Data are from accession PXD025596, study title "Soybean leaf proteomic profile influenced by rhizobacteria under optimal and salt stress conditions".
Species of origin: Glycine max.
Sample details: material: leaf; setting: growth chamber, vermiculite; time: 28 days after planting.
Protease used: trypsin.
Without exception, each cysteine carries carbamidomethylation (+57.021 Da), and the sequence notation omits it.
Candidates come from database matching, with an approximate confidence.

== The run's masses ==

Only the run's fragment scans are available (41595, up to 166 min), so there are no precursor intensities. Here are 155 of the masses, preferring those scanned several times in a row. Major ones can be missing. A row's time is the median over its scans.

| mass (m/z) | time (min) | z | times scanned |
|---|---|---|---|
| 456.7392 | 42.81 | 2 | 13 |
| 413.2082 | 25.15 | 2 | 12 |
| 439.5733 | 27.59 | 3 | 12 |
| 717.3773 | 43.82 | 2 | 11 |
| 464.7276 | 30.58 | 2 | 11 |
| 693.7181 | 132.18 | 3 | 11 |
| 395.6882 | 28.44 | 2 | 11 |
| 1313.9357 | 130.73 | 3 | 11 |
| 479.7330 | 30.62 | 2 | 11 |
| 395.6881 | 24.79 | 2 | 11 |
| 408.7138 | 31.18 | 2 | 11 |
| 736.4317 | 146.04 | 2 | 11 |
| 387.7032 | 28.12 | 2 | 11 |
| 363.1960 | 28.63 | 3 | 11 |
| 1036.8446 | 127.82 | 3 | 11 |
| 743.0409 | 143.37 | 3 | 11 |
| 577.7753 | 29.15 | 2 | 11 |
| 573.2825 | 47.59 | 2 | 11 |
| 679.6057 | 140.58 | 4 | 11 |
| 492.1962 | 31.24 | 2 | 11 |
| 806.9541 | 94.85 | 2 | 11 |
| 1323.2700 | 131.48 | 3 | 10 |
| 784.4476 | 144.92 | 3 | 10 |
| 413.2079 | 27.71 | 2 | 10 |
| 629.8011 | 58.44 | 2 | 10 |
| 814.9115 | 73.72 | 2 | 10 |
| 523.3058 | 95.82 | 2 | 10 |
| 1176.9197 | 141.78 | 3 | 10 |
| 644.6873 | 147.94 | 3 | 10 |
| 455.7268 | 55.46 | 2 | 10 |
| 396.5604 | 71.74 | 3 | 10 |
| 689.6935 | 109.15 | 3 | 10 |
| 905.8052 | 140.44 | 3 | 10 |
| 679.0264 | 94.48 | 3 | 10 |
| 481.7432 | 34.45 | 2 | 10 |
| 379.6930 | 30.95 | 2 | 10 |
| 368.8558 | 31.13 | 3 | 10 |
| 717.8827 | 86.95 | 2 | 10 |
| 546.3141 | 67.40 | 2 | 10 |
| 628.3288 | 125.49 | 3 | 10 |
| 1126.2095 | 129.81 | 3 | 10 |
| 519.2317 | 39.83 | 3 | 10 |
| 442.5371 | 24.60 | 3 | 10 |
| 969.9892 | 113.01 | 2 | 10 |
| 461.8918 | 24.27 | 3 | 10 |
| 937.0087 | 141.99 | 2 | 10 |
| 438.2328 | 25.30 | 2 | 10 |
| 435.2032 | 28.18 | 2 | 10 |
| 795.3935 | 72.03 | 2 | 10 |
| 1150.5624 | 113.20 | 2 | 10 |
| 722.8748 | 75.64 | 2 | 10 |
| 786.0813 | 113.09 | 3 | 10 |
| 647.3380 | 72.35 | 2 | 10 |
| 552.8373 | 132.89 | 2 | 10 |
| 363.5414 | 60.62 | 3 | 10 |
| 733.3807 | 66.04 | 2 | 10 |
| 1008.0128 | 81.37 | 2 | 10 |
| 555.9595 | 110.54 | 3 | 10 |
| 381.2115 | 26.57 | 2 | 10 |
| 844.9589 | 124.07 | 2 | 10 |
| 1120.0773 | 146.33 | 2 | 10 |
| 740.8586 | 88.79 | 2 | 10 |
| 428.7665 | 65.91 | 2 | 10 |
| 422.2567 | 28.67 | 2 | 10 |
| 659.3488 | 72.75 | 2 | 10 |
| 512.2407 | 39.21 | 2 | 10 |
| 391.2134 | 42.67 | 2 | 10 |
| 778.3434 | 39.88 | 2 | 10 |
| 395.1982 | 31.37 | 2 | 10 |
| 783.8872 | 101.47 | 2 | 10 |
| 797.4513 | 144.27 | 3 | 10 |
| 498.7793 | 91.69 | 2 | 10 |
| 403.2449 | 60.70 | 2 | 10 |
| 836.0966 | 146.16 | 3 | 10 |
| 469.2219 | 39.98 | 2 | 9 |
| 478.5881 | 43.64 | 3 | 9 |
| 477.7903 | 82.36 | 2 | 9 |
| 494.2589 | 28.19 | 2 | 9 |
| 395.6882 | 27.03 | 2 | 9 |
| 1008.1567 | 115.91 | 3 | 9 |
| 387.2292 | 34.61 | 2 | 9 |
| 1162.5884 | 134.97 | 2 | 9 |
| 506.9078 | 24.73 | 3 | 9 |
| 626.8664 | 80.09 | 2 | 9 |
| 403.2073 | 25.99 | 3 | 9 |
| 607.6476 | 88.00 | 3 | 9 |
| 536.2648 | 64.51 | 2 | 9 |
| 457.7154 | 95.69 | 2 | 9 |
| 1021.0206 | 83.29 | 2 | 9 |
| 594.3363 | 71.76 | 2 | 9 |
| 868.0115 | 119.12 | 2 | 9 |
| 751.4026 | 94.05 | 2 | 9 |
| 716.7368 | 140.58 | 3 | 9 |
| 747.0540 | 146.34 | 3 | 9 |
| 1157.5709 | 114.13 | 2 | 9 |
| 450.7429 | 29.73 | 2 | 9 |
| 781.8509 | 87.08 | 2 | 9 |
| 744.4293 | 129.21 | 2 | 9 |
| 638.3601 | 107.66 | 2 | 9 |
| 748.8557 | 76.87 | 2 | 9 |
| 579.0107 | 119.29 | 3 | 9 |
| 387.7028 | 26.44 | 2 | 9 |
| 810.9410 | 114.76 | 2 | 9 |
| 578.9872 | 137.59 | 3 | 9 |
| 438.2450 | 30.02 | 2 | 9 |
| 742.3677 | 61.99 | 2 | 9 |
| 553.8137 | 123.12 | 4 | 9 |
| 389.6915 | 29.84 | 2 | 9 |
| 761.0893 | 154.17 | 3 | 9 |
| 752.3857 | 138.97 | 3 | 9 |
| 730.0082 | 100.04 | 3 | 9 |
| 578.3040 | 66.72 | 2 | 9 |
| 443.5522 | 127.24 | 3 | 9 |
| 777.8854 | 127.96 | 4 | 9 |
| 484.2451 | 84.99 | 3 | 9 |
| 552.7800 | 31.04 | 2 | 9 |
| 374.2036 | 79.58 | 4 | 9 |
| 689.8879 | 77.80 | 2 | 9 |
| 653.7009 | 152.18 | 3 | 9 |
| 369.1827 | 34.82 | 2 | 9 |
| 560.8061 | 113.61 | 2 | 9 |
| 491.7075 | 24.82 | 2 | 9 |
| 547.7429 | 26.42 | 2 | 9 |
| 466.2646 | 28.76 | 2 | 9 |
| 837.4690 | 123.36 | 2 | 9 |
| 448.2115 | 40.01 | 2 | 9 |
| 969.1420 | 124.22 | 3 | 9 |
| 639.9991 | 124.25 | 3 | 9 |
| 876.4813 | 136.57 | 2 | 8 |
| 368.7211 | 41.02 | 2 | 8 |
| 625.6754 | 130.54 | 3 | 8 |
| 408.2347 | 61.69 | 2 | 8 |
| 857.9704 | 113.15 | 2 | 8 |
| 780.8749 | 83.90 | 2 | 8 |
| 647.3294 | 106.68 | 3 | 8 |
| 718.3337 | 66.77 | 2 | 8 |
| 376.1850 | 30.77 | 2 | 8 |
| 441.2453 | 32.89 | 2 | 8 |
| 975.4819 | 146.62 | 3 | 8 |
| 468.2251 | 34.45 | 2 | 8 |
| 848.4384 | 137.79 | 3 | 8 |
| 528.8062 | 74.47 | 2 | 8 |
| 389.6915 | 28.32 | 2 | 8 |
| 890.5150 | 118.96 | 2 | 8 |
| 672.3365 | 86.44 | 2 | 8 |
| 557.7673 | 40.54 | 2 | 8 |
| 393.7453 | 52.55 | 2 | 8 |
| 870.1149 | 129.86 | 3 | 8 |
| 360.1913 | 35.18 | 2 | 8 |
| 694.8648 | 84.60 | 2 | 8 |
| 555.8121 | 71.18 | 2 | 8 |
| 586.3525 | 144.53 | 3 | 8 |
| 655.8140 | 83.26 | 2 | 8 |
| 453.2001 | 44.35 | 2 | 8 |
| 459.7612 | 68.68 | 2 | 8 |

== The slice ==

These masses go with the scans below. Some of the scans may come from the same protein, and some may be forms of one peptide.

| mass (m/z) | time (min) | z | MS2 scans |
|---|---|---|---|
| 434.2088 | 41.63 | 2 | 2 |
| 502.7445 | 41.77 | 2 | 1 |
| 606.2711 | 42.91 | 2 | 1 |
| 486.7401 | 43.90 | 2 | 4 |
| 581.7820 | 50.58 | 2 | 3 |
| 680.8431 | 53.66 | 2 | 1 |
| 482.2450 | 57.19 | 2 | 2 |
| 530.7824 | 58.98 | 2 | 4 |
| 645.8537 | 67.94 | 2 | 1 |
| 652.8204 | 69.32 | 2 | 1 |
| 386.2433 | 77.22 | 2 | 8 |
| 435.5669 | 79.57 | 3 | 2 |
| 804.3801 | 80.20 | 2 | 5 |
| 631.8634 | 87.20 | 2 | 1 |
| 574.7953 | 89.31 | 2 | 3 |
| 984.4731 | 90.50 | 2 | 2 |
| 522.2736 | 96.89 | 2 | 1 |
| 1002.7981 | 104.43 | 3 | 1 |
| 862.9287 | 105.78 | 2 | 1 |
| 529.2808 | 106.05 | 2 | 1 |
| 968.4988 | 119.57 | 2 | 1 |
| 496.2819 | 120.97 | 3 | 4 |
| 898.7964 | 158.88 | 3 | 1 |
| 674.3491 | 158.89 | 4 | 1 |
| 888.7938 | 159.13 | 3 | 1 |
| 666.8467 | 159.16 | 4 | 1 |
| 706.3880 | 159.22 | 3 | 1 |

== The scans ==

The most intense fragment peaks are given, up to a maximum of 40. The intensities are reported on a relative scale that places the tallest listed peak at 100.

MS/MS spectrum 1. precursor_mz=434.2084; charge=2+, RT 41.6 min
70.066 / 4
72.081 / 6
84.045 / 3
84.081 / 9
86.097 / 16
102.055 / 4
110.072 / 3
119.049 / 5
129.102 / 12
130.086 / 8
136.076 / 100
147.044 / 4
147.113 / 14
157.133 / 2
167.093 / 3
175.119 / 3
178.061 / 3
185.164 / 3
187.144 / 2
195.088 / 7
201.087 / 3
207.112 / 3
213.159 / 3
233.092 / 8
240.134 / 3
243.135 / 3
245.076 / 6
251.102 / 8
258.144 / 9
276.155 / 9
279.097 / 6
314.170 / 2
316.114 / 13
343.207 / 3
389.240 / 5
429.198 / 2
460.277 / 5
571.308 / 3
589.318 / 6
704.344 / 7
Ion assignments:
147.113  y1 +K
276.155  y2 +E
389.240  y3 +L
460.277  y4 +A
589.318  y5 +E
704.344  y6 +D
279.097  b2 +YD
129.102  y1-H2O
130.086  y1-NH3
258.144  y2-H2O
571.308  y5-H2O
251.102  a2
201.087  int. EA
243.135  int. LE
245.076  int. DE
314.170  int. EAL
316.114  int. DEA
429.198  int. DEAL
84.045  imm. E-H2O
84.081  imm. K-NH3
86.097  imm. L/I
102.055  imm. E
136.076  imm. Y
Match: YDEALEK (secure, 98%)

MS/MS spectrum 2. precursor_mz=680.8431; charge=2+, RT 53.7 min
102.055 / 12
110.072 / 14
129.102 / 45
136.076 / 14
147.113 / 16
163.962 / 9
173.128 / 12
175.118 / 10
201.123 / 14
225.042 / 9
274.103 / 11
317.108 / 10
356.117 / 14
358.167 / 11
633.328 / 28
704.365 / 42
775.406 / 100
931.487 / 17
Ion assignments:
175.118  y1 +R
633.328  y6
704.365  y7 +A
775.406  y8 +A
931.487  y10 +GV
201.123  b2 +IS
173.128  a2
317.108  int. SGGD
Match: ISGGDGVAATVNSGR (probable, 90%)

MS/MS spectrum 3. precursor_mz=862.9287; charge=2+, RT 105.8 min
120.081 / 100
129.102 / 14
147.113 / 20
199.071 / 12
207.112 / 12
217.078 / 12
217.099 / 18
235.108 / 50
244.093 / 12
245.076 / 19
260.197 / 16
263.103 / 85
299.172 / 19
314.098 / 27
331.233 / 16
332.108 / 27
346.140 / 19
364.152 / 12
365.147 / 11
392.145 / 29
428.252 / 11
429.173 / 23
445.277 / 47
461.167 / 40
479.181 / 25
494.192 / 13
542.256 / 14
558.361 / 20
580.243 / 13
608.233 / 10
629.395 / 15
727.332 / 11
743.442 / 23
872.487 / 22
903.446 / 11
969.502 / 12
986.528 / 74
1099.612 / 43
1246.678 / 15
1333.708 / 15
Ion assignments:
147.113  y1 +K
260.197  y2 +I
331.233  y3 +A
445.277  y4 +N
558.361  y5 +I
629.395  y6 +A
743.442  y7 +N
872.487  y8 +E
986.528  y9 +N
1099.612  y10 +I
1246.678  y11 +F
1333.708  y12 +S
263.103  b2 +FD
392.145  b3 +E
479.181  b4 +S
129.102  y1-H2O
428.252  y4-NH3
969.502  y9-NH3
461.167  b4-H2O
608.233  b5-H2O
235.108  a2
364.152  a3
244.093  int. NE
245.076  int. DE
299.172  int. NAI
314.098  int. DES-H2O
332.108  int. DES
429.173  int. NENA
120.081  imm. F
Match: FDESFINENAINAIK (secure, 99%)

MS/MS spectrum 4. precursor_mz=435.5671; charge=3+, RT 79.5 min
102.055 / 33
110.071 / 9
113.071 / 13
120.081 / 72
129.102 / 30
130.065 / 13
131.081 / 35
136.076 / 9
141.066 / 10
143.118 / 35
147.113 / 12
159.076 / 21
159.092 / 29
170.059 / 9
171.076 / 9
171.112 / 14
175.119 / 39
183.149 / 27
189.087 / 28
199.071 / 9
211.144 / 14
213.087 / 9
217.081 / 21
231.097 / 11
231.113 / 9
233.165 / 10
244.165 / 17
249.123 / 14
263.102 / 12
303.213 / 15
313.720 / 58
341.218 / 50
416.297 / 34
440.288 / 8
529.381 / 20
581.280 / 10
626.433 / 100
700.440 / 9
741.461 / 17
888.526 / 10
Ion assignments:
175.119  y1 +R
303.213  y2 +K
416.297  y3 +L
529.381  y4 +L
626.433  y5 +P
313.720  y5 2+
741.461  y6 +D
888.526  y7 +F
159.076  b2 +AS
141.066  b2-H2O
131.081  a2
183.149  int. PL-CO
189.087  int. SE-CO
199.071  int. SE-H2O
211.144  int. PL
213.087  int. DP
217.081  int. SE
263.102  int. FD
102.055  imm. E
120.081  imm. F
Match: ASEEFDPLLKR (secure, 99%)

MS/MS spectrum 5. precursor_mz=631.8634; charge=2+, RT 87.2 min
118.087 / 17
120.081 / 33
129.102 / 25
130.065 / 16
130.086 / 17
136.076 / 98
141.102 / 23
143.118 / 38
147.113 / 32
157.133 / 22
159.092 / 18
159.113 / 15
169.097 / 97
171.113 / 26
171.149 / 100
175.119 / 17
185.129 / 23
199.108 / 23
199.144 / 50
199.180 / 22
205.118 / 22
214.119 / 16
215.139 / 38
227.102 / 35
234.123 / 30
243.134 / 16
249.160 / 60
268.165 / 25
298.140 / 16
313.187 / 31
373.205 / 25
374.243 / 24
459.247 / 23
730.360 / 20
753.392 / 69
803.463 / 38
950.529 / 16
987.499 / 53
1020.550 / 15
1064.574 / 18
Ion assignments:
147.113  y1 +K
374.243  y3 +NL
803.463  y8
950.529  y9 +F
1064.574  y10 +N
199.144  b2 +VV
313.187  b3 +N
129.102  y1-H2O
130.086  y1-NH3
171.149  a2
373.205  int. TTAV
120.081  imm. F
Match: VVNFGTTAVNLK (probable, 90%)

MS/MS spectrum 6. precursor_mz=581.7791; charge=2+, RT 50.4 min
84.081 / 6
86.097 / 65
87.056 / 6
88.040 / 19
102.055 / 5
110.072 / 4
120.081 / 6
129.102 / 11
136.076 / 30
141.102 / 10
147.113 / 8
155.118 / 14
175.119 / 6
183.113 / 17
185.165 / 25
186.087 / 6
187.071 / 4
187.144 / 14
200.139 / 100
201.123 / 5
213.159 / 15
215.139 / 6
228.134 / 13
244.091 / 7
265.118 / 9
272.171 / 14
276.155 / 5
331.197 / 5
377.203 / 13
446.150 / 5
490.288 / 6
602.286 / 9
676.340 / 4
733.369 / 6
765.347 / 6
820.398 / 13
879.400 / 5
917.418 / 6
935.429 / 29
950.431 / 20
Ion assignments:
147.113  y1 +K
276.155  y2 +E
377.203  y3 +T
490.288  y4 +L
733.369  y7 +GGE
820.398  y8 +S
935.429  y9 +D
228.134  b2 +NI
129.102  y1-H2O
917.418  y9-H2O
87.056  a1
200.139  a2
187.071  int. GE
187.144  int. LT-CO
215.139  int. LT
244.091  int. GGE
84.081  imm. K-NH3
86.097  imm. L/I
88.040  imm. D
102.055  imm. E
Match: NIDSGGELTEK (probable, 90%)

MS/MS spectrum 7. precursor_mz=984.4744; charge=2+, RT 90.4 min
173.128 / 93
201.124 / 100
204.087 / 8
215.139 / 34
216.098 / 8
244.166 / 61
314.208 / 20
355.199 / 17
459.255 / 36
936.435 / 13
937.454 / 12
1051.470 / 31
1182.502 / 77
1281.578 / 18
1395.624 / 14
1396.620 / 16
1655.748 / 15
Ion assignments:
244.166  y2 +PK
459.255  y4 +SQ
936.435  y8
1051.470  y9 +D
1182.502  y10 +M
1281.578  y11 +V
1395.624  y12 +N
201.124  b2 +TV
314.208  b3 +L
355.199  y3-NH3
173.128  a2
215.139  int. LT
216.098  int. SQ
1396.620  y12 M+1
Match: TVLTSANVMDENSFSQPK (secure, 99%)

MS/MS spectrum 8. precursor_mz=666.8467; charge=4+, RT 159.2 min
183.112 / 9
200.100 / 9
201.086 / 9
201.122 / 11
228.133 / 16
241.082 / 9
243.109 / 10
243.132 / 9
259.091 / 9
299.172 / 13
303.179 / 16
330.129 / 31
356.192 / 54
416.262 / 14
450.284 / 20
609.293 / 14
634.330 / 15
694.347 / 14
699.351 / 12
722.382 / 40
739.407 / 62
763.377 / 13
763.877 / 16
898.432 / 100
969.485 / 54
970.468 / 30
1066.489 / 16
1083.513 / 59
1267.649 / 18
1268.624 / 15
Ion assignments:
450.284  y3 +FKR
694.347  y5 +ED
898.432  y7 +GF
969.485  y8 +A
1083.513  y9 +N
1267.649  y11 +AL
634.330  y11 2+
763.377  y13 2+ +EE
228.133  b2 +LN
356.192  b3 +Q
739.407  b7
1066.489  y9-NH3
722.382  b7-NH3
183.112  int. LS-H2O
200.100  int. QA
201.086  int. EA
201.122  int. LS
241.082  int. EE-H2O
243.109  int. NQ
243.132  int. LE
259.091  int. EE
299.172  int. ALN
330.129  int. EEA
763.877  y13 2+ M+1
Match: LNQIQAALSSLEEALNAGFEDFKR (probable, 90%)

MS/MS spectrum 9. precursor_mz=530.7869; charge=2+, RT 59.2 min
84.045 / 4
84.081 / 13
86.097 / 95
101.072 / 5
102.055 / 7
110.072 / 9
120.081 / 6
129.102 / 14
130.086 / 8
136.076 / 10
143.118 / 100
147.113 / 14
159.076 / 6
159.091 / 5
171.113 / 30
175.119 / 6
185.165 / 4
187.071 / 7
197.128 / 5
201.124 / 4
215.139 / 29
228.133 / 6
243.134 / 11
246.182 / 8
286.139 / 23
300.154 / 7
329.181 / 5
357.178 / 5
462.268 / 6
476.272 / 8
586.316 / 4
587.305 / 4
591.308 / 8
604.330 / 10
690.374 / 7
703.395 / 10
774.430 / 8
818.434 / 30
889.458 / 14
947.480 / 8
Ion assignments:
175.119  y1 +R
462.268  y4 +SLS
591.308  y5 +E
690.374  y6 +V
818.434  y8 +GA
947.480  y9 +E
243.134  b2 +IE
300.154  b3 +G
215.139  a2
228.133  int. GAV
84.045  imm. E-H2O
86.097  imm. L/I
102.055  imm. E
Match: IEGAVESLSR (probable, 95%)
Another precursor seems to contribute: GLDAVQTEVK, charge 2, m/z 530.29; its peaks: y1 147.113, b2 171.113, y2 246.182, b3 286.139, b4 357.178, y4 476.272, y5 604.330, y6 703.395, y7 774.430, y8 889.458

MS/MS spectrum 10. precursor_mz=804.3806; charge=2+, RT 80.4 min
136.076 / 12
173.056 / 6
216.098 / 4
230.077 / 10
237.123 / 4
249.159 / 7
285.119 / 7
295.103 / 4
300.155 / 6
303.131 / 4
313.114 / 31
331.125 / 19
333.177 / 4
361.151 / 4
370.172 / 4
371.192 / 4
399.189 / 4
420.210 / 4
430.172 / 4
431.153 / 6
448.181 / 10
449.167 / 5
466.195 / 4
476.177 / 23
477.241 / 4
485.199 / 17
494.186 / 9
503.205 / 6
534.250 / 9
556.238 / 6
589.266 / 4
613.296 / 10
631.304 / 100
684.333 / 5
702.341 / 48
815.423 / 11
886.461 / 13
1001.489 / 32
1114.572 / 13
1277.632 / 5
Ion assignments:
333.177  y3 +ADK
420.210  y4 +S
534.250  y6 +GG
631.304  y7 +P
702.341  y8 +A
815.423  y9 +I
886.461  y10 +A
1001.489  y11 +D
1114.572  y12 +I
1277.632  y13 +Y
173.056  b2 +DG
230.077  b3 +G
331.125  b4 +T
494.186  b5 +Y
613.296  y7-H2O
684.333  y8-H2O
313.114  b4-H2O
476.177  b5-H2O
589.266  b6-H2O
303.131  a4
466.195  a5
216.098  int. GGT
300.155  int. IDA
370.172  int. PGGSA
371.192  int. DAIA
485.199  int. PGGSAD
136.076  imm. Y
Match: DGGTYIDAIAPGGSADK (secure, 99%)

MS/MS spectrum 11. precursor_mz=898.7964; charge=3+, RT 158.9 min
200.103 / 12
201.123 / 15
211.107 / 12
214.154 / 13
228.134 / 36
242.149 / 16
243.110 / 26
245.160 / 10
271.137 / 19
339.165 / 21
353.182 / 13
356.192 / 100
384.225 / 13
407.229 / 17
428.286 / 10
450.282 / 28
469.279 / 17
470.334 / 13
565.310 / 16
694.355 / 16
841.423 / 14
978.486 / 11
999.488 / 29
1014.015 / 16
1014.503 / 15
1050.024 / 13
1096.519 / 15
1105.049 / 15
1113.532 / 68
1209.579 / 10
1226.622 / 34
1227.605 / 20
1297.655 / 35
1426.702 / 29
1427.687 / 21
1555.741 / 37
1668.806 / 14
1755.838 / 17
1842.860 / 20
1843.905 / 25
Ion assignments:
450.282  y3 +FKR
565.310  y4 +D
694.355  y5 +E
841.423  y6 +F
999.488  y8 +TG
1113.532  y9 +N
1226.622  y10 +L
1297.655  y11 +A
1426.702  y12 +E
1555.741  y13 +E
1668.806  y14 +L
1755.838  y15 +S
1842.860  y16 +S
978.486  y17 2+ +L
1014.015  y18 2+ +A
228.134  b2 +LN
356.192  b3 +Q
469.279  b4 +I
1096.519  y9-NH3
1209.579  y10-NH3
1105.049  y20-NH3 2+
211.107  b2-NH3
339.165  b3-NH3
200.103  int. QA
201.123  int. LS
214.154  int. QI-CO
242.149  int. QI
243.110  int. NQ
384.225  int. IQAA
Match: LNQIQAALSSLEEALNTGFEDFKR (secure, 99%)

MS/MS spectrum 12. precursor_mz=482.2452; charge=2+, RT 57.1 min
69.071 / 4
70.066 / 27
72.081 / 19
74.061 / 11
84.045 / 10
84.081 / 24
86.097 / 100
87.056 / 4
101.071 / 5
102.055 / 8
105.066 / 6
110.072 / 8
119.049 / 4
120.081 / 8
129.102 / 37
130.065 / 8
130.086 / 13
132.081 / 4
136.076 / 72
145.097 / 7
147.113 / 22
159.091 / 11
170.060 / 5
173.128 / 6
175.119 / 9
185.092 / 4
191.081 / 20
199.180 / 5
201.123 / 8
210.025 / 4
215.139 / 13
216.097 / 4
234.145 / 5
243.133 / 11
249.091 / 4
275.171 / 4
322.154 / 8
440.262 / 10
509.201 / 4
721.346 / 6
Ion assignments:
147.113  y1 +K
234.145  y2 +S
509.201  y4 +CD
721.346  y6 +VL
243.133  b2 +LE
129.102  y1-H2O
130.086  y1-NH3
215.139  a2
72.081  imm. V
84.045  imm. E-H2O
84.081  imm. K-NH3
86.097  imm. L/I
102.055  imm. E
Match: LEVLCDSK (secure, 98%)

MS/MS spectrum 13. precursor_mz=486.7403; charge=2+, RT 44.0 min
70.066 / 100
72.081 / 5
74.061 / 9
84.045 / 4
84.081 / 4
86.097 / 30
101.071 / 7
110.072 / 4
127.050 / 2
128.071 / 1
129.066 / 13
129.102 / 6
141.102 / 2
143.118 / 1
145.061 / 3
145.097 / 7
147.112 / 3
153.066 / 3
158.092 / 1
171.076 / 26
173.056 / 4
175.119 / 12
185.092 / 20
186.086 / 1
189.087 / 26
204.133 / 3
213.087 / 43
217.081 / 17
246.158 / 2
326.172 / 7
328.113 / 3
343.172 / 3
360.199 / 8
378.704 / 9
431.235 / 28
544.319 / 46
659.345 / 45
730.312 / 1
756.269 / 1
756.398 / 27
Ion assignments:
175.119  y1 +R
246.158  y2 +A
360.199  y3 +N
431.235  y4 +A
544.319  y5 +L
659.345  y6 +D
756.398  y7 +P
378.704  y7 2+
217.081  b2 +TD
158.092  y1-NH3
343.172  y3-NH3
74.061  a1
189.087  a2
185.092  int. DP-CO
186.086  int. AN
213.087  int. DP
326.172  int. PDL
328.113  int. DPD
70.066  imm. P
86.097  imm. L/I
Match: TDPDLANAR (secure, 99%)

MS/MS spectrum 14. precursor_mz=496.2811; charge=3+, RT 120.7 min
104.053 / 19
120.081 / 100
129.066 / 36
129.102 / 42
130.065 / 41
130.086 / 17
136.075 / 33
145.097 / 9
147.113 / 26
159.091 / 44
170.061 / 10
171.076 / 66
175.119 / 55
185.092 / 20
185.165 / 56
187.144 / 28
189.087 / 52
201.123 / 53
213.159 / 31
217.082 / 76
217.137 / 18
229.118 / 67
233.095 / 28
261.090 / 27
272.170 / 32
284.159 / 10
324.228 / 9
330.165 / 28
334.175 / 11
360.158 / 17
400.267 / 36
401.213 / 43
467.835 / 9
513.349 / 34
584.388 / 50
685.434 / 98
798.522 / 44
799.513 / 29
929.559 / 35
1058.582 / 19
Ion assignments:
175.119  y1 +R
272.170  y2 +P
400.267  y3 +K
513.349  y4 +L
584.388  y5 +A
685.434  y6 +T
798.522  y7 +L
929.559  y8 +M
217.082  b2 +TD
330.165  b3 +L
189.087  a2
360.158  int. VEM
104.053  imm. M
Match: TDLVEMLTALKPR (secure, 99%)

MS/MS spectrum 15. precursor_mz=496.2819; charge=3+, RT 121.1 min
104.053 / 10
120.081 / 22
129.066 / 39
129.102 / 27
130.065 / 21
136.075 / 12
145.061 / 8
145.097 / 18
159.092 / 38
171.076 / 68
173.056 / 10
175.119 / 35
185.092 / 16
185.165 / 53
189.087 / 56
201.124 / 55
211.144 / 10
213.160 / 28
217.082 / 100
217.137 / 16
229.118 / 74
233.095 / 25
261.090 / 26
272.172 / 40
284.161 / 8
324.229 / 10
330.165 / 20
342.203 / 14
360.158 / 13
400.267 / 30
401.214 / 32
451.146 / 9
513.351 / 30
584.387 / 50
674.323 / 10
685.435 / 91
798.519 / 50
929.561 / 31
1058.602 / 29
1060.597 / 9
Same precursor as scan 14 and at about the same time. The peaks in common include that scan's y1, y2, y3, y4, y5, y6, y7 and y8.
Ion assignments:
175.119  y1 +R
272.172  y2 +P
400.267  y3 +K
513.351  y4 +L
584.387  y5 +A
685.435  y6 +T
798.519  y7 +L
929.561  y8 +M
1058.602  y9 +E
217.082  b2 +TD
330.165  b3 +L
189.087  a2
185.165  int. LV-CO
201.124  int. DL-CO
213.160  int. LV
229.118  int. DL
233.095  int. EM-CO
261.090  int. EM
342.203  int. LVE
360.158  int. VEM
104.053  imm. M
Match: TDLVEMLTALKPR (secure, 99%)

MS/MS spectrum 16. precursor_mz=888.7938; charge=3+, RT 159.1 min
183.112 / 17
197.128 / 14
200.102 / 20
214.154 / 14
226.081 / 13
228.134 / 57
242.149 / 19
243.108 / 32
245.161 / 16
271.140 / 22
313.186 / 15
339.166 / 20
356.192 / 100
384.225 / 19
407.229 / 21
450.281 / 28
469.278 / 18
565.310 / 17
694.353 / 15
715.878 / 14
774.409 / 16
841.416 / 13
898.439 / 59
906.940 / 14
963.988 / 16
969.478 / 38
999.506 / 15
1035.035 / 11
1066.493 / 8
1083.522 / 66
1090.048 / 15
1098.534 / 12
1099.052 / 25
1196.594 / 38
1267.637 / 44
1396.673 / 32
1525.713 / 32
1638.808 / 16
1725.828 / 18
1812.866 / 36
The same neutral mass as scan 8, in a different charge state and at about the same time. The peaks in common include that scan's b2, b3, y3, y5, y7, y8, y9 and y11.
Ion assignments:
450.281  y3 +FKR
565.310  y4 +D
694.353  y5 +E
841.416  y6 +F
898.439  y7 +G
969.478  y8 +A
1083.522  y9 +N
1196.594  y10 +L
1267.637  y11 +A
1396.673  y12 +E
1525.713  y13 +E
1638.808  y14 +L
1725.828  y15 +S
1812.866  y16 +S
906.940  y16 2+
1098.534  y20 2+
228.134  b2 +LN
356.192  b3 +Q
469.278  b4 +I
1066.493  y9-NH3
1090.048  y20-NH3 2+
339.166  b3-NH3
200.102  int. QA
214.154  int. QI-CO
242.149  int. QI
243.108  int. NQ
271.140  int. QAA
313.186  int. IQA
384.225  int. IQAA
Match: LNQIQAALSSLEEALNAGFEDFKR (secure, 99%)

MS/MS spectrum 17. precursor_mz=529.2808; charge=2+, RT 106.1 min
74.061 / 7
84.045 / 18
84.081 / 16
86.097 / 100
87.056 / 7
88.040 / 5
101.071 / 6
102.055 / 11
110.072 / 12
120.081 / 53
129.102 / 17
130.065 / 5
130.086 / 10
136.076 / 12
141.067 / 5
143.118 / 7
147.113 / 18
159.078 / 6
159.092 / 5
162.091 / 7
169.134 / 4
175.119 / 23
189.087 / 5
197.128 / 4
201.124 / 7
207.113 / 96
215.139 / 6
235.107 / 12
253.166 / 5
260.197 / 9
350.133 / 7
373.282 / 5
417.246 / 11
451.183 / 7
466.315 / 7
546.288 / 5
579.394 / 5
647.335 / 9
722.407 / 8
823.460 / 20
Ion assignments:
147.113  y1 +K
260.197  y2 +L
373.282  y3 +L
722.407  y6 +SFD
823.460  y7 +T
235.107  b2 +SF
129.102  y1-H2O
130.086  y1-NH3
207.113  a2
189.087  int. TS
350.133  int. SFD
451.183  int. TSFD
74.061  imm. T
84.081  imm. K-NH3
86.097  imm. L/I
88.040  imm. D
120.081  imm. F
Match: SFTSFDLLK (secure, 99%)

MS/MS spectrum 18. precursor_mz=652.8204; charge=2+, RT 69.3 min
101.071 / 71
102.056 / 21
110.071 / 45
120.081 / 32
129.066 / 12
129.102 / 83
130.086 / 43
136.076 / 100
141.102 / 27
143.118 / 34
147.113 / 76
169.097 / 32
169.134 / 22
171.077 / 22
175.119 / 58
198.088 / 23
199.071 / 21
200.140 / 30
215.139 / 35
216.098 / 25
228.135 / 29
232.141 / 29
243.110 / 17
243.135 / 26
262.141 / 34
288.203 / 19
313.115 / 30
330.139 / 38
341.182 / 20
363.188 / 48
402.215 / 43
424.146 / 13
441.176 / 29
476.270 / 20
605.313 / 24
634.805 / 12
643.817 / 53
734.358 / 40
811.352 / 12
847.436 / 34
Ion assignments:
147.113  y1 +K
262.141  y2 +D
363.188  y3 +T
476.270  y4 +L
605.313  y5 +E
734.358  y6 +E
847.436  y7 +L
216.098  b2 +QS
330.139  b3 +N
129.102  y1-H2O
130.086  y1-NH3
198.088  b2-H2O
199.071  b2-NH3
313.115  b3-NH3
441.176  b4-NH3
811.352  b7-H2O
101.071  a1
643.817  parent-H2O 2+
215.139  int. LT
243.110  int. NQ
243.135  int. LE
102.056  imm. E
Match: QSNQLEELTDK (secure, 99%)

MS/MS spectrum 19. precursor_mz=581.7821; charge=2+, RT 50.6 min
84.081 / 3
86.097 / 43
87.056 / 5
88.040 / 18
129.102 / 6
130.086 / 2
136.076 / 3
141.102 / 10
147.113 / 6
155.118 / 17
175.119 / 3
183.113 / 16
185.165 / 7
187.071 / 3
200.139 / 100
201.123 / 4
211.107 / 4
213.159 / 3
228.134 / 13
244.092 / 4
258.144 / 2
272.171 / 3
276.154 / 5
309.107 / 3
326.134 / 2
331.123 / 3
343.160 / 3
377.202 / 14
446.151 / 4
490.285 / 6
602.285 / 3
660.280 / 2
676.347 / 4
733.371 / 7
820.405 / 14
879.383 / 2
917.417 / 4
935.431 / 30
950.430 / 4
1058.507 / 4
Same precursor as scan 6 and at about the same time. Recurring here: scan 6's b2, y1, y2, y3, y4, y7, y8 and y9.
Ion assignments:
147.113  y1 +K
276.154  y2 +E
377.202  y3 +T
490.285  y4 +L
676.347  y6 +GE
733.371  y7 +G
820.405  y8 +S
935.431  y9 +D
228.134  b2 +NI
343.160  b3 +D
129.102  y1-H2O
130.086  y1-NH3
258.144  y2-H2O
917.417  y9-H2O
211.107  b2-NH3
326.134  b3-NH3
87.056  a1
200.139  a2
187.071  int. GE
244.092  int. GGE
331.123  int. SGGE
84.081  imm. K-NH3
86.097  imm. L/I
88.040  imm. D
Match: NIDSGGELTEK (secure, 99%)

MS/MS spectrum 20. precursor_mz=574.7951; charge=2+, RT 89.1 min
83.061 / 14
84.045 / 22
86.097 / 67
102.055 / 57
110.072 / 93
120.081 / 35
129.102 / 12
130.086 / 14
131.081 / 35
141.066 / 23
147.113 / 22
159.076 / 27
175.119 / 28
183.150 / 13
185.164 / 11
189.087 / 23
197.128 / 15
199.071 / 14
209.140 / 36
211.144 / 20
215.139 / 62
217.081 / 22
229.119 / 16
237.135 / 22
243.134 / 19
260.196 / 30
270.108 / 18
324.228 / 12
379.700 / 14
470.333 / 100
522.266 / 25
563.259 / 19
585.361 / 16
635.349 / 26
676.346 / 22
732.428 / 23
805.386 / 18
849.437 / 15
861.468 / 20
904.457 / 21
Against scan 4, this peptide measures about 156.10 Da lighter. Recurring here: scan 4's b2. Shifted by that mass: that scan's y2 to 147.113 (y1 here), y3 to 260.196 (y2 here), y5 to 470.333 (y4 here), y6 to 585.361 (y5 here), y7 to 732.428 (y6 here).
Ion assignments:
147.113  y1 +K
260.196  y2 +L
470.333  y4 +PL
585.361  y5 +D
732.428  y6 +F
861.468  y7 +E
159.076  b2 +AS
129.102  y1-H2O
130.086  y1-NH3
141.066  b2-H2O
270.108  b3-H2O
131.081  a2
324.228  int. PLL
84.045  imm. E-H2O
86.097  imm. L/I
102.055  imm. E
120.081  imm. F
Match: ASEEFDPLLK (secure, 99%)
Another precursor seems to contribute: EIVELCLDR, charge 2, m/z 573.79; its peaks: y1 175.119, b2 243.134, y4 563.259, y5 676.346, y6 805.386, y7 904.457

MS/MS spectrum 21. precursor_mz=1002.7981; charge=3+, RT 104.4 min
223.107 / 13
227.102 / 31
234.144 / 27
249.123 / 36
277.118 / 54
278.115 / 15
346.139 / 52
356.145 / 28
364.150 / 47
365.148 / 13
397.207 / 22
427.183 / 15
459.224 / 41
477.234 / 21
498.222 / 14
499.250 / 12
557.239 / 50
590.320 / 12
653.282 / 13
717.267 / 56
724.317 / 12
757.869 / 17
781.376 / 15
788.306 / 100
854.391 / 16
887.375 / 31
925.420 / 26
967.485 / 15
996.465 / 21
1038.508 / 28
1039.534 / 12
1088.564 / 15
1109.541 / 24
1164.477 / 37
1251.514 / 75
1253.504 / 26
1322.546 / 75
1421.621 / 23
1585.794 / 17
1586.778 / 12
Ion assignments:
234.144  y2 +SK
397.207  y3 +Y
557.239  y4 +C
717.267  y5 +C
788.306  y6 +A
887.375  y7 +V
1164.477  y9 +YN
1251.514  y10 +S
1322.546  y11 +A
1421.621  y12 +V
277.118  b2 +FE
364.150  b3 +S
477.234  b4 +I
590.320  b5 +L
1088.564  b10
757.869  b14 2+
346.139  b3-H2O
459.224  b4-H2O
249.123  a2
227.102  int. PE
278.115  int. YN
356.145  int. EPE
427.183  int. PEEA
498.222  int. PEEAA
653.282  int. PEPEEA
Match: FESILGSKPEPEEAAVASYNVACCYSK (secure, 99%)

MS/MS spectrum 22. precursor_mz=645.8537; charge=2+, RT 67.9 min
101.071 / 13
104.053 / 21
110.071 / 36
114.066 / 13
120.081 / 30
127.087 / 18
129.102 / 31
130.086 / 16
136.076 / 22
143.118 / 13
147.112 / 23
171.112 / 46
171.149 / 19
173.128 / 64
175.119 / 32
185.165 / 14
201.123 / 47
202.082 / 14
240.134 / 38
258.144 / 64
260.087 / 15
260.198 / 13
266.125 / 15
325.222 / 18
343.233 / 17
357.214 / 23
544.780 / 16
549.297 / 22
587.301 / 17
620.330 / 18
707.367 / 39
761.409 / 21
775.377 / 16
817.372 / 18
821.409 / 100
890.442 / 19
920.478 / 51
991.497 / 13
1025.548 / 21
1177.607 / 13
Ion assignments:
175.119  y1 +R
549.297  y5
620.330  y6 +A
707.367  y7 +S
821.409  y8 +N
920.478  y9 +V
1177.607  y12 +GSL
171.112  b2 +IG
258.144  b3 +S
240.134  b3-H2O
143.118  a2
173.128  int. SL-CO
201.123  int. SL
202.082  int. NS
357.214  int. GSLV
Match: IGSLVNSATSVSR (secure, 99%)

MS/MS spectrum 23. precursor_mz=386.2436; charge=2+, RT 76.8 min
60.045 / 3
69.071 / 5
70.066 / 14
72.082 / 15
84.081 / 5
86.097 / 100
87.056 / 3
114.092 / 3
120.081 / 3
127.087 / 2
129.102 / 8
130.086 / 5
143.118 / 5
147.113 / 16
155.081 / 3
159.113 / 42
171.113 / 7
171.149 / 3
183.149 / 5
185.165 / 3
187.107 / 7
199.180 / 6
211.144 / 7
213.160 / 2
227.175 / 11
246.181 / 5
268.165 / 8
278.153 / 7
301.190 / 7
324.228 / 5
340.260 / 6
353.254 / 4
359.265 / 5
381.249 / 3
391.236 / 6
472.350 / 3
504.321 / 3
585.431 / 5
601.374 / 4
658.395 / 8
Ion assignments:
147.113  y1 +K
278.153  y2 +M
391.236  y3 +L
504.321  y4 +L
601.374  y5 +P
301.190  y5 2+
658.395  y6 +G
171.113  b2 +IG
268.165  b3 +P
381.249  b4 +L
129.102  y1-H2O
130.086  y1-NH3
143.118  a2
353.254  a4
127.087  int. GP-CO
155.081  int. GP
183.149  int. PL-CO
199.180  int. LL-CO
211.144  int. PL
227.175  int. LL
324.228  int. PLL
70.066  imm. P
84.081  imm. K-NH3
86.097  imm. L/I
Match: IGPLLMK (secure, 99%)

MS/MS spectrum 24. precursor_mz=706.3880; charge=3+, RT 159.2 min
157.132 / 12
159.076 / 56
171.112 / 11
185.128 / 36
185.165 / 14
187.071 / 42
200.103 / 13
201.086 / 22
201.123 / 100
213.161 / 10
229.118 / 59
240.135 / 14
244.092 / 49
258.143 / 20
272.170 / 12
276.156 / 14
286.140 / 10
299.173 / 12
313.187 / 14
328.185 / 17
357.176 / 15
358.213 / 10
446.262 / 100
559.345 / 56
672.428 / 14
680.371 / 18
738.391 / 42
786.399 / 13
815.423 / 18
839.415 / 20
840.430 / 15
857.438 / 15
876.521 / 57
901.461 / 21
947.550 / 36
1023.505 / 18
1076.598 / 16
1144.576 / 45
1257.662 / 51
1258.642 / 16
Ion assignments:
276.156  y2 +EK
446.262  y4 +GL
559.345  y5 +I
672.428  y6 +L
876.521  y8 +GF
947.550  y9 +A
1076.598  y10 +E
187.071  b2 +DA
244.092  b3 +G
786.399  b9
857.438  b10 +A
258.143  y2-H2O
839.415  b10-H2O
159.076  a2
157.132  int. LA-CO
171.112  int. IG
185.128  int. LA
201.086  int. AE
201.123  int. SL
Match: DAGTGSLLAALAEAGFLIGLEK (secure, 99%)

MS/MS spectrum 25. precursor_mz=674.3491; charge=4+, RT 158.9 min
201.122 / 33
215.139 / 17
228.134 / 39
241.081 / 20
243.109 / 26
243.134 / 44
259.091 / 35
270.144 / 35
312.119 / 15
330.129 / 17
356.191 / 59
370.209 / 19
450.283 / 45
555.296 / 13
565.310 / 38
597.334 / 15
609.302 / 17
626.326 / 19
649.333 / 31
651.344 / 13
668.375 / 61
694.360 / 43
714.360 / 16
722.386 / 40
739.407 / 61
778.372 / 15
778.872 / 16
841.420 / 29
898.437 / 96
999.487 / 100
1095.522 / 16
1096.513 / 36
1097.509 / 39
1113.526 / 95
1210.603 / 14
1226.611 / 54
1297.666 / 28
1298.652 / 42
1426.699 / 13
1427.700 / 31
The same neutral mass as scan 11, in a different charge state and at about the same time. Recurring here: that scan's y4, y5, y6, y8, y9, y10, y11 and y12.
Ion assignments:
450.283  y3 +FKR
565.310  y4 +D
694.360  y5 +E
841.420  y6 +F
898.437  y7 +G
999.487  y8 +T
1113.526  y9 +N
1226.611  y10 +L
1297.666  y11 +A
649.333  y11 2+
1426.699  y12 +E
778.372  y13 2+ +E
228.134  b2 +LN
356.191  b3 +Q
597.334  b5 +IQ
668.375  b6 +A
739.407  b7 +A
1095.522  y9-H2O
1096.513  y9-NH3
651.344  b6-NH3
722.386  b7-NH3
201.122  int. LS
215.139  int. LE-CO
241.081  int. EE-H2O
243.109  int. NQ
243.134  int. LE
259.091  int. EE
312.119  int. EEA-H2O
330.129  int. EEA
370.209  int. QIQ
778.872  y13 2+ M+1
1097.509  y9-NH3 M+1
Match: LNQIQAALSSLEEALNTGFEDFKR (secure, 99%)

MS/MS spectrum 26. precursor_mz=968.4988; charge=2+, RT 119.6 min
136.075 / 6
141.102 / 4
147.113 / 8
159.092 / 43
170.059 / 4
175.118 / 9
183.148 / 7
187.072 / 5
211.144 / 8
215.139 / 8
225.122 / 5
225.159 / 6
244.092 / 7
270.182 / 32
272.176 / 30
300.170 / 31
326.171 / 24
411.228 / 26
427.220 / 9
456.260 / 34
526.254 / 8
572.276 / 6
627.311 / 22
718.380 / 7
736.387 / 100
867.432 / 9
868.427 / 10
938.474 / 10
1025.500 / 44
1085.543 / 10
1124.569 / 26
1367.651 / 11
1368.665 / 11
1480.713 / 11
Ion assignments:
147.113  y1 +K
411.228  y3 +TY
526.254  y4 +D
736.387  y6 +PL
867.432  y7 +M
938.474  y8 +A
1025.500  y9 +S
1124.569  y10 +V
1367.651  y12 +DQ
270.182  b3 +GVI
456.260  b4 +W
718.380  y6-H2O
183.148  int. PL-CO
211.144  int. PL
244.092  int. DQ
272.176  int. IW-CO
300.170  int. IW
326.171  int. PLD
427.220  int. PLDT
136.075  imm. Y
159.092  imm. W
1368.665  y12 M+1
Match: GVIWLDQVSAMPLDTYK (secure, 99%)

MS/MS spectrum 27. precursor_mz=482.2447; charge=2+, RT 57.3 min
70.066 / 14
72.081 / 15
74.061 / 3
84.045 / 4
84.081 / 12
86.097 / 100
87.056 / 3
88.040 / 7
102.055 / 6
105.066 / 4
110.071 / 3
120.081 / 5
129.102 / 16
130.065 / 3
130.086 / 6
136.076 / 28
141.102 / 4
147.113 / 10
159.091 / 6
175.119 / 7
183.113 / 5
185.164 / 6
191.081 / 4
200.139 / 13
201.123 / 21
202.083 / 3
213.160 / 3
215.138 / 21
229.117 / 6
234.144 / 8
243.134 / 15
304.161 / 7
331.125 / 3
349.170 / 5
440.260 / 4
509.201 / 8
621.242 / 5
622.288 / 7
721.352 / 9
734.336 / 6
Same precursor as scan 12 and at about the same time. Shared peaks include that scan's b2, y1, y2, y4 and y6.
Ion assignments:
147.113  y1 +K
234.144  y2 +S
349.170  y3 +D
509.201  y4 +C
622.288  y5 +L
721.352  y6 +V
243.134  b2 +LE
129.102  y1-H2O
130.086  y1-NH3
215.138  a2
185.164  int. VL-CO
201.123  int. EV-CO
213.160  int. VL
229.117  int. EV
72.081  imm. V
84.045  imm. E-H2O
84.081  imm. K-NH3
86.097  imm. L/I
88.040  imm. D
102.055  imm. E
Match: LEVLCDSK (secure, 99%)

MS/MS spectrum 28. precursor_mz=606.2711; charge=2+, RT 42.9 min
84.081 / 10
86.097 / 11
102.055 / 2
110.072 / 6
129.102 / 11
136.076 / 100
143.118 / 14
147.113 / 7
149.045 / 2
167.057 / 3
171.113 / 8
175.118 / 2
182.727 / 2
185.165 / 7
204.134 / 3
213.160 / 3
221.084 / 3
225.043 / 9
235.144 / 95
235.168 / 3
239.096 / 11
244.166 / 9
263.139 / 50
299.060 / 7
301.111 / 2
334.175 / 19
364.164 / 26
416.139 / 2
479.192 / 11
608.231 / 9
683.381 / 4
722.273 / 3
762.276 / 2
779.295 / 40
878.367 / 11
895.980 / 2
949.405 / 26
Ion assignments:
147.113  y1 +K
204.134  y2 +G
364.164  y3 +C
479.192  y4 +D
608.231  y5 +E
722.273  y6 +N
779.295  y7 +G
878.367  y8 +V
949.405  y9 +A
263.139  b2 +YV
334.175  b3 +A
129.102  y1-H2O
762.276  y7-NH3
235.144  a2
143.118  int. VA-CO
171.113  int. VA
301.111  int. GNE
416.139  int. GNED
84.081  imm. K-NH3
102.055  imm. E
136.076  imm. Y
Match: YVAVGNEDCGK (secure, 99%)

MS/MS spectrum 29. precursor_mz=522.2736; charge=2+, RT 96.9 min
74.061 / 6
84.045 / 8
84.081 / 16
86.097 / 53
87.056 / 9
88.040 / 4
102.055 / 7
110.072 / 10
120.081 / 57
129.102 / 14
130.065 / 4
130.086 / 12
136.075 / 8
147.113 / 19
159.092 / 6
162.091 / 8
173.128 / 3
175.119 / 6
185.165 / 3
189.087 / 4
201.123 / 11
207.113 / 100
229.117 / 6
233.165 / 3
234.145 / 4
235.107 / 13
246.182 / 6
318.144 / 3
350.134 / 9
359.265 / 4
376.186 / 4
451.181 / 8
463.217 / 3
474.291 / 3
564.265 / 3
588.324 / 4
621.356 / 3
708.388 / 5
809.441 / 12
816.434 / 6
Ion assignments:
147.113  y1 +K
246.182  y2 +V
359.265  y3 +L
474.291  y4 +D
621.356  y5 +F
708.388  y6 +S
809.441  y7 +T
235.107  b2 +SF
129.102  y1-H2O
130.086  y1-NH3
318.144  b3-H2O
207.113  a2
189.087  int. TS
201.123  int. DL-CO
229.117  int. DL
350.134  int. SFD
376.186  int. FDL
451.181  int. TSFD
463.217  int. SFDL
74.061  imm. T
84.081  imm. K-NH3
86.097  imm. L/I
88.040  imm. D
120.081  imm. F
Match: SFTSFDLVK (secure, 99%)

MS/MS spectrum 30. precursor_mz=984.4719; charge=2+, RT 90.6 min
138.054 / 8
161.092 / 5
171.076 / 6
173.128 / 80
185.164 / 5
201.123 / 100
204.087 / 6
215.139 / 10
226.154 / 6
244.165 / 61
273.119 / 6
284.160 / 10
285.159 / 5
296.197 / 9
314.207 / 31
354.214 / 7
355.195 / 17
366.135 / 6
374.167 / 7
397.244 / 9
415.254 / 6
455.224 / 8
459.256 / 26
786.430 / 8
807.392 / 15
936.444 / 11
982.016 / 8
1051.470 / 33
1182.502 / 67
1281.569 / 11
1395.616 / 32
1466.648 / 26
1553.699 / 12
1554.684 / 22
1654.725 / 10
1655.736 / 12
Same precursor as scan 7 and at about the same time. Recurring here: that scan's b3, y2, y4, y8, y9, y10, y11 and y12.
Ion assignments:
244.165  y2 +PK
459.256  y4 +SQ
807.392  y7 +NSF
936.444  y8 +E
1051.470  y9 +D
1182.502  y10 +M
1281.569  y11 +V
1395.616  y12 +N
1466.648  y13 +A
1553.699  y14 +S
1654.725  y15 +T
201.123  b2 +TV
314.207  b3 +L
415.254  b4 +T
786.430  b8
226.154  y2-H2O
354.214  y3-H2O
355.195  y3-NH3
296.197  b3-H2O
397.244  b4-H2O
173.128  a2
215.139  int. LT
273.119  int. SAN
374.167  int. TSAN
1655.736  y15 M+1
Match: TVLTSANVMDENSFSQPK (secure, 99%)

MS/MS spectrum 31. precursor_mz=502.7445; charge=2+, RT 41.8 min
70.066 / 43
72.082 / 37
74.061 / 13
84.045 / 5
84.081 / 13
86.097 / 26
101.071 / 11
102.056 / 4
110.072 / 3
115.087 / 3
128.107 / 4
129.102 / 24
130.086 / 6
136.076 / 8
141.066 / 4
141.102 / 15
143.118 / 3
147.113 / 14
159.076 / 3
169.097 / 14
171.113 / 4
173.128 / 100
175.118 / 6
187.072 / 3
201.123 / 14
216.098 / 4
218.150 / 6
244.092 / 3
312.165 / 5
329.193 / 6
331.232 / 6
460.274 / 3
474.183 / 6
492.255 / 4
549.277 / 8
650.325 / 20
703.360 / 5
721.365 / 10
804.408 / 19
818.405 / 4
Ion assignments:
175.118  y1 +R
329.193  y3 +PG
492.255  y4 +Y
549.277  y5 +G
650.325  y6 +T
721.365  y7 +A
818.405  y8 +P
187.072  b2 +AD
312.165  y3-NH3
703.360  y7-H2O
159.076  a2
70.066  imm. P
74.061  imm. T
136.076  imm. Y
Match: ADPATGYPGR (secure, 99%)

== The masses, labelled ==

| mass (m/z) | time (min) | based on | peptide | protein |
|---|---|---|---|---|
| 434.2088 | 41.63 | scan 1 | YDEALEK | PDZ domain-containing protein (I1KSN5) |
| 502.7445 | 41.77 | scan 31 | ADPATGYPGR | Fibronectin type III-like domain-containing protein (I1KUF1) |
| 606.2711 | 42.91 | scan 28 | YVAVGNEDCGK | non-reducing end alpha-L-arabinofuranosidase (I1JMY1) |
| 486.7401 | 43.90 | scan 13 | TDPDLANAR | PDZ domain-containing protein (I1KSN5) |
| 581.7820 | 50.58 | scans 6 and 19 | NIDSGGELTEK | PDZ domain-containing protein (I1KSN5) |
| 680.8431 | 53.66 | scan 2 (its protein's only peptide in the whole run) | ISGGDGVAATVNSGR | ZF-HD dimerization-type domain-containing protein (I1K9P4) (rests on one peptide) |
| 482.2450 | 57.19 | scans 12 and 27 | LEVLCDSK | non-reducing end alpha-L-arabinofuranosidase (I1JMY1) |
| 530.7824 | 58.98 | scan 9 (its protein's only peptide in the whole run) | IEGAVESLSR | Uncharacterized protein (I1LWC8) (rests on one peptide) |
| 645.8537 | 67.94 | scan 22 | IGSLVNSATSVSR | Fibronectin type III-like domain-containing protein (I1KUF1) |
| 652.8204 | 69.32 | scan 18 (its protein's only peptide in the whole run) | QSNQLEELTDK | t-SNARE coiled-coil homology domain-containing protein (C6TAL6) (rests on one peptide) |
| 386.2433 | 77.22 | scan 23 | IGPLLMK | PDZ domain-containing protein (I1KSN5) |
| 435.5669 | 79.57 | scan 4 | ASEEFDPLLKR | PDZ domain-containing protein (I1KSN5) |
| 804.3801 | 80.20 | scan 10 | DGGTYIDAIAPGGSADK | PDZ domain-containing protein (I1KSN5) |
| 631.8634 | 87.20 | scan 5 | VVNFGTTAVNLK | non-reducing end alpha-L-arabinofuranosidase (I1JMY1) |
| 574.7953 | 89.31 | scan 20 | ASEEFDPLLK | PDZ domain-containing protein (I1KSN5) |
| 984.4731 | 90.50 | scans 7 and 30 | TVLTSANVMDENSFSQPK | non-reducing end alpha-L-arabinofuranosidase (I1JMY1) |
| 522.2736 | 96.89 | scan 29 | SFTSFDLVK | non-reducing end alpha-L-arabinofuranosidase (I1JMY1) |
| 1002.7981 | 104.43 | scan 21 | FESILGSKPEPEEAAVASYNVACCYSK | PDZ domain-containing protein (I1KSN5) |
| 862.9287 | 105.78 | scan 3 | FDESFINENAINAIK | PDZ domain-containing protein (I1KSN5) |
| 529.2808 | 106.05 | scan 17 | SFTSFDLLK | a variant or close relative of non-reducing end alpha-L-arabinofuranosidase (I1JMY1) |
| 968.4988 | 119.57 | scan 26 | GVIWLDQVSAMPLDTYK | non-reducing end alpha-L-arabinofuranosidase (I1JMY1) |
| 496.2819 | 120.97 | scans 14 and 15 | TDLVEMLTALKPR | non-reducing end alpha-L-arabinofuranosidase (I1JMY1) |
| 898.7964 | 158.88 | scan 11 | LNQIQAALSSLEEALNTGFEDFKR | a variant or close relative of PDZ domain-containing protein (I1KSN5) |
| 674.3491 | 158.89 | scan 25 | LNQIQAALSSLEEALNTGFEDFKR | a variant or close relative of PDZ domain-containing protein (I1KSN5) |
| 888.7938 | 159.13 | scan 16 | LNQIQAALSSLEEALNAGFEDFKR | PDZ domain-containing protein (I1KSN5) |
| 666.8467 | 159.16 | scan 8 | LNQIQAALSSLEEALNAGFEDFKR | PDZ domain-containing protein (I1KSN5) |
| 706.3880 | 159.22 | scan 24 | DAGTGSLLAALAEAGFLIGLEK | non-reducing end alpha-L-arabinofuranosidase (I1JMY1) |

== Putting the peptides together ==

- Scans 1, 3, 4, 6, 8, 10, 11, 13, 16, 19, 20, 21, 23 and 25: 11 peptides of PDZ domain-containing protein (LOC100820619, I1KSN5) or of its close relatives.
- Scans 5, 7, 12, 14, 15, 17, 24, 26, 27, 28, 29 and 30: 9 peptides of non-reducing end alpha-L-arabinofuranosidase (LOC100806458, I1JMY1) or of its close relatives.
- Scans 22 and 31: 2 peptides of Fibronectin type III-like domain-containing protein (LOC100792948, I1KUF1). These scans cover residues 80-92 and 612-621 of its 776 residues.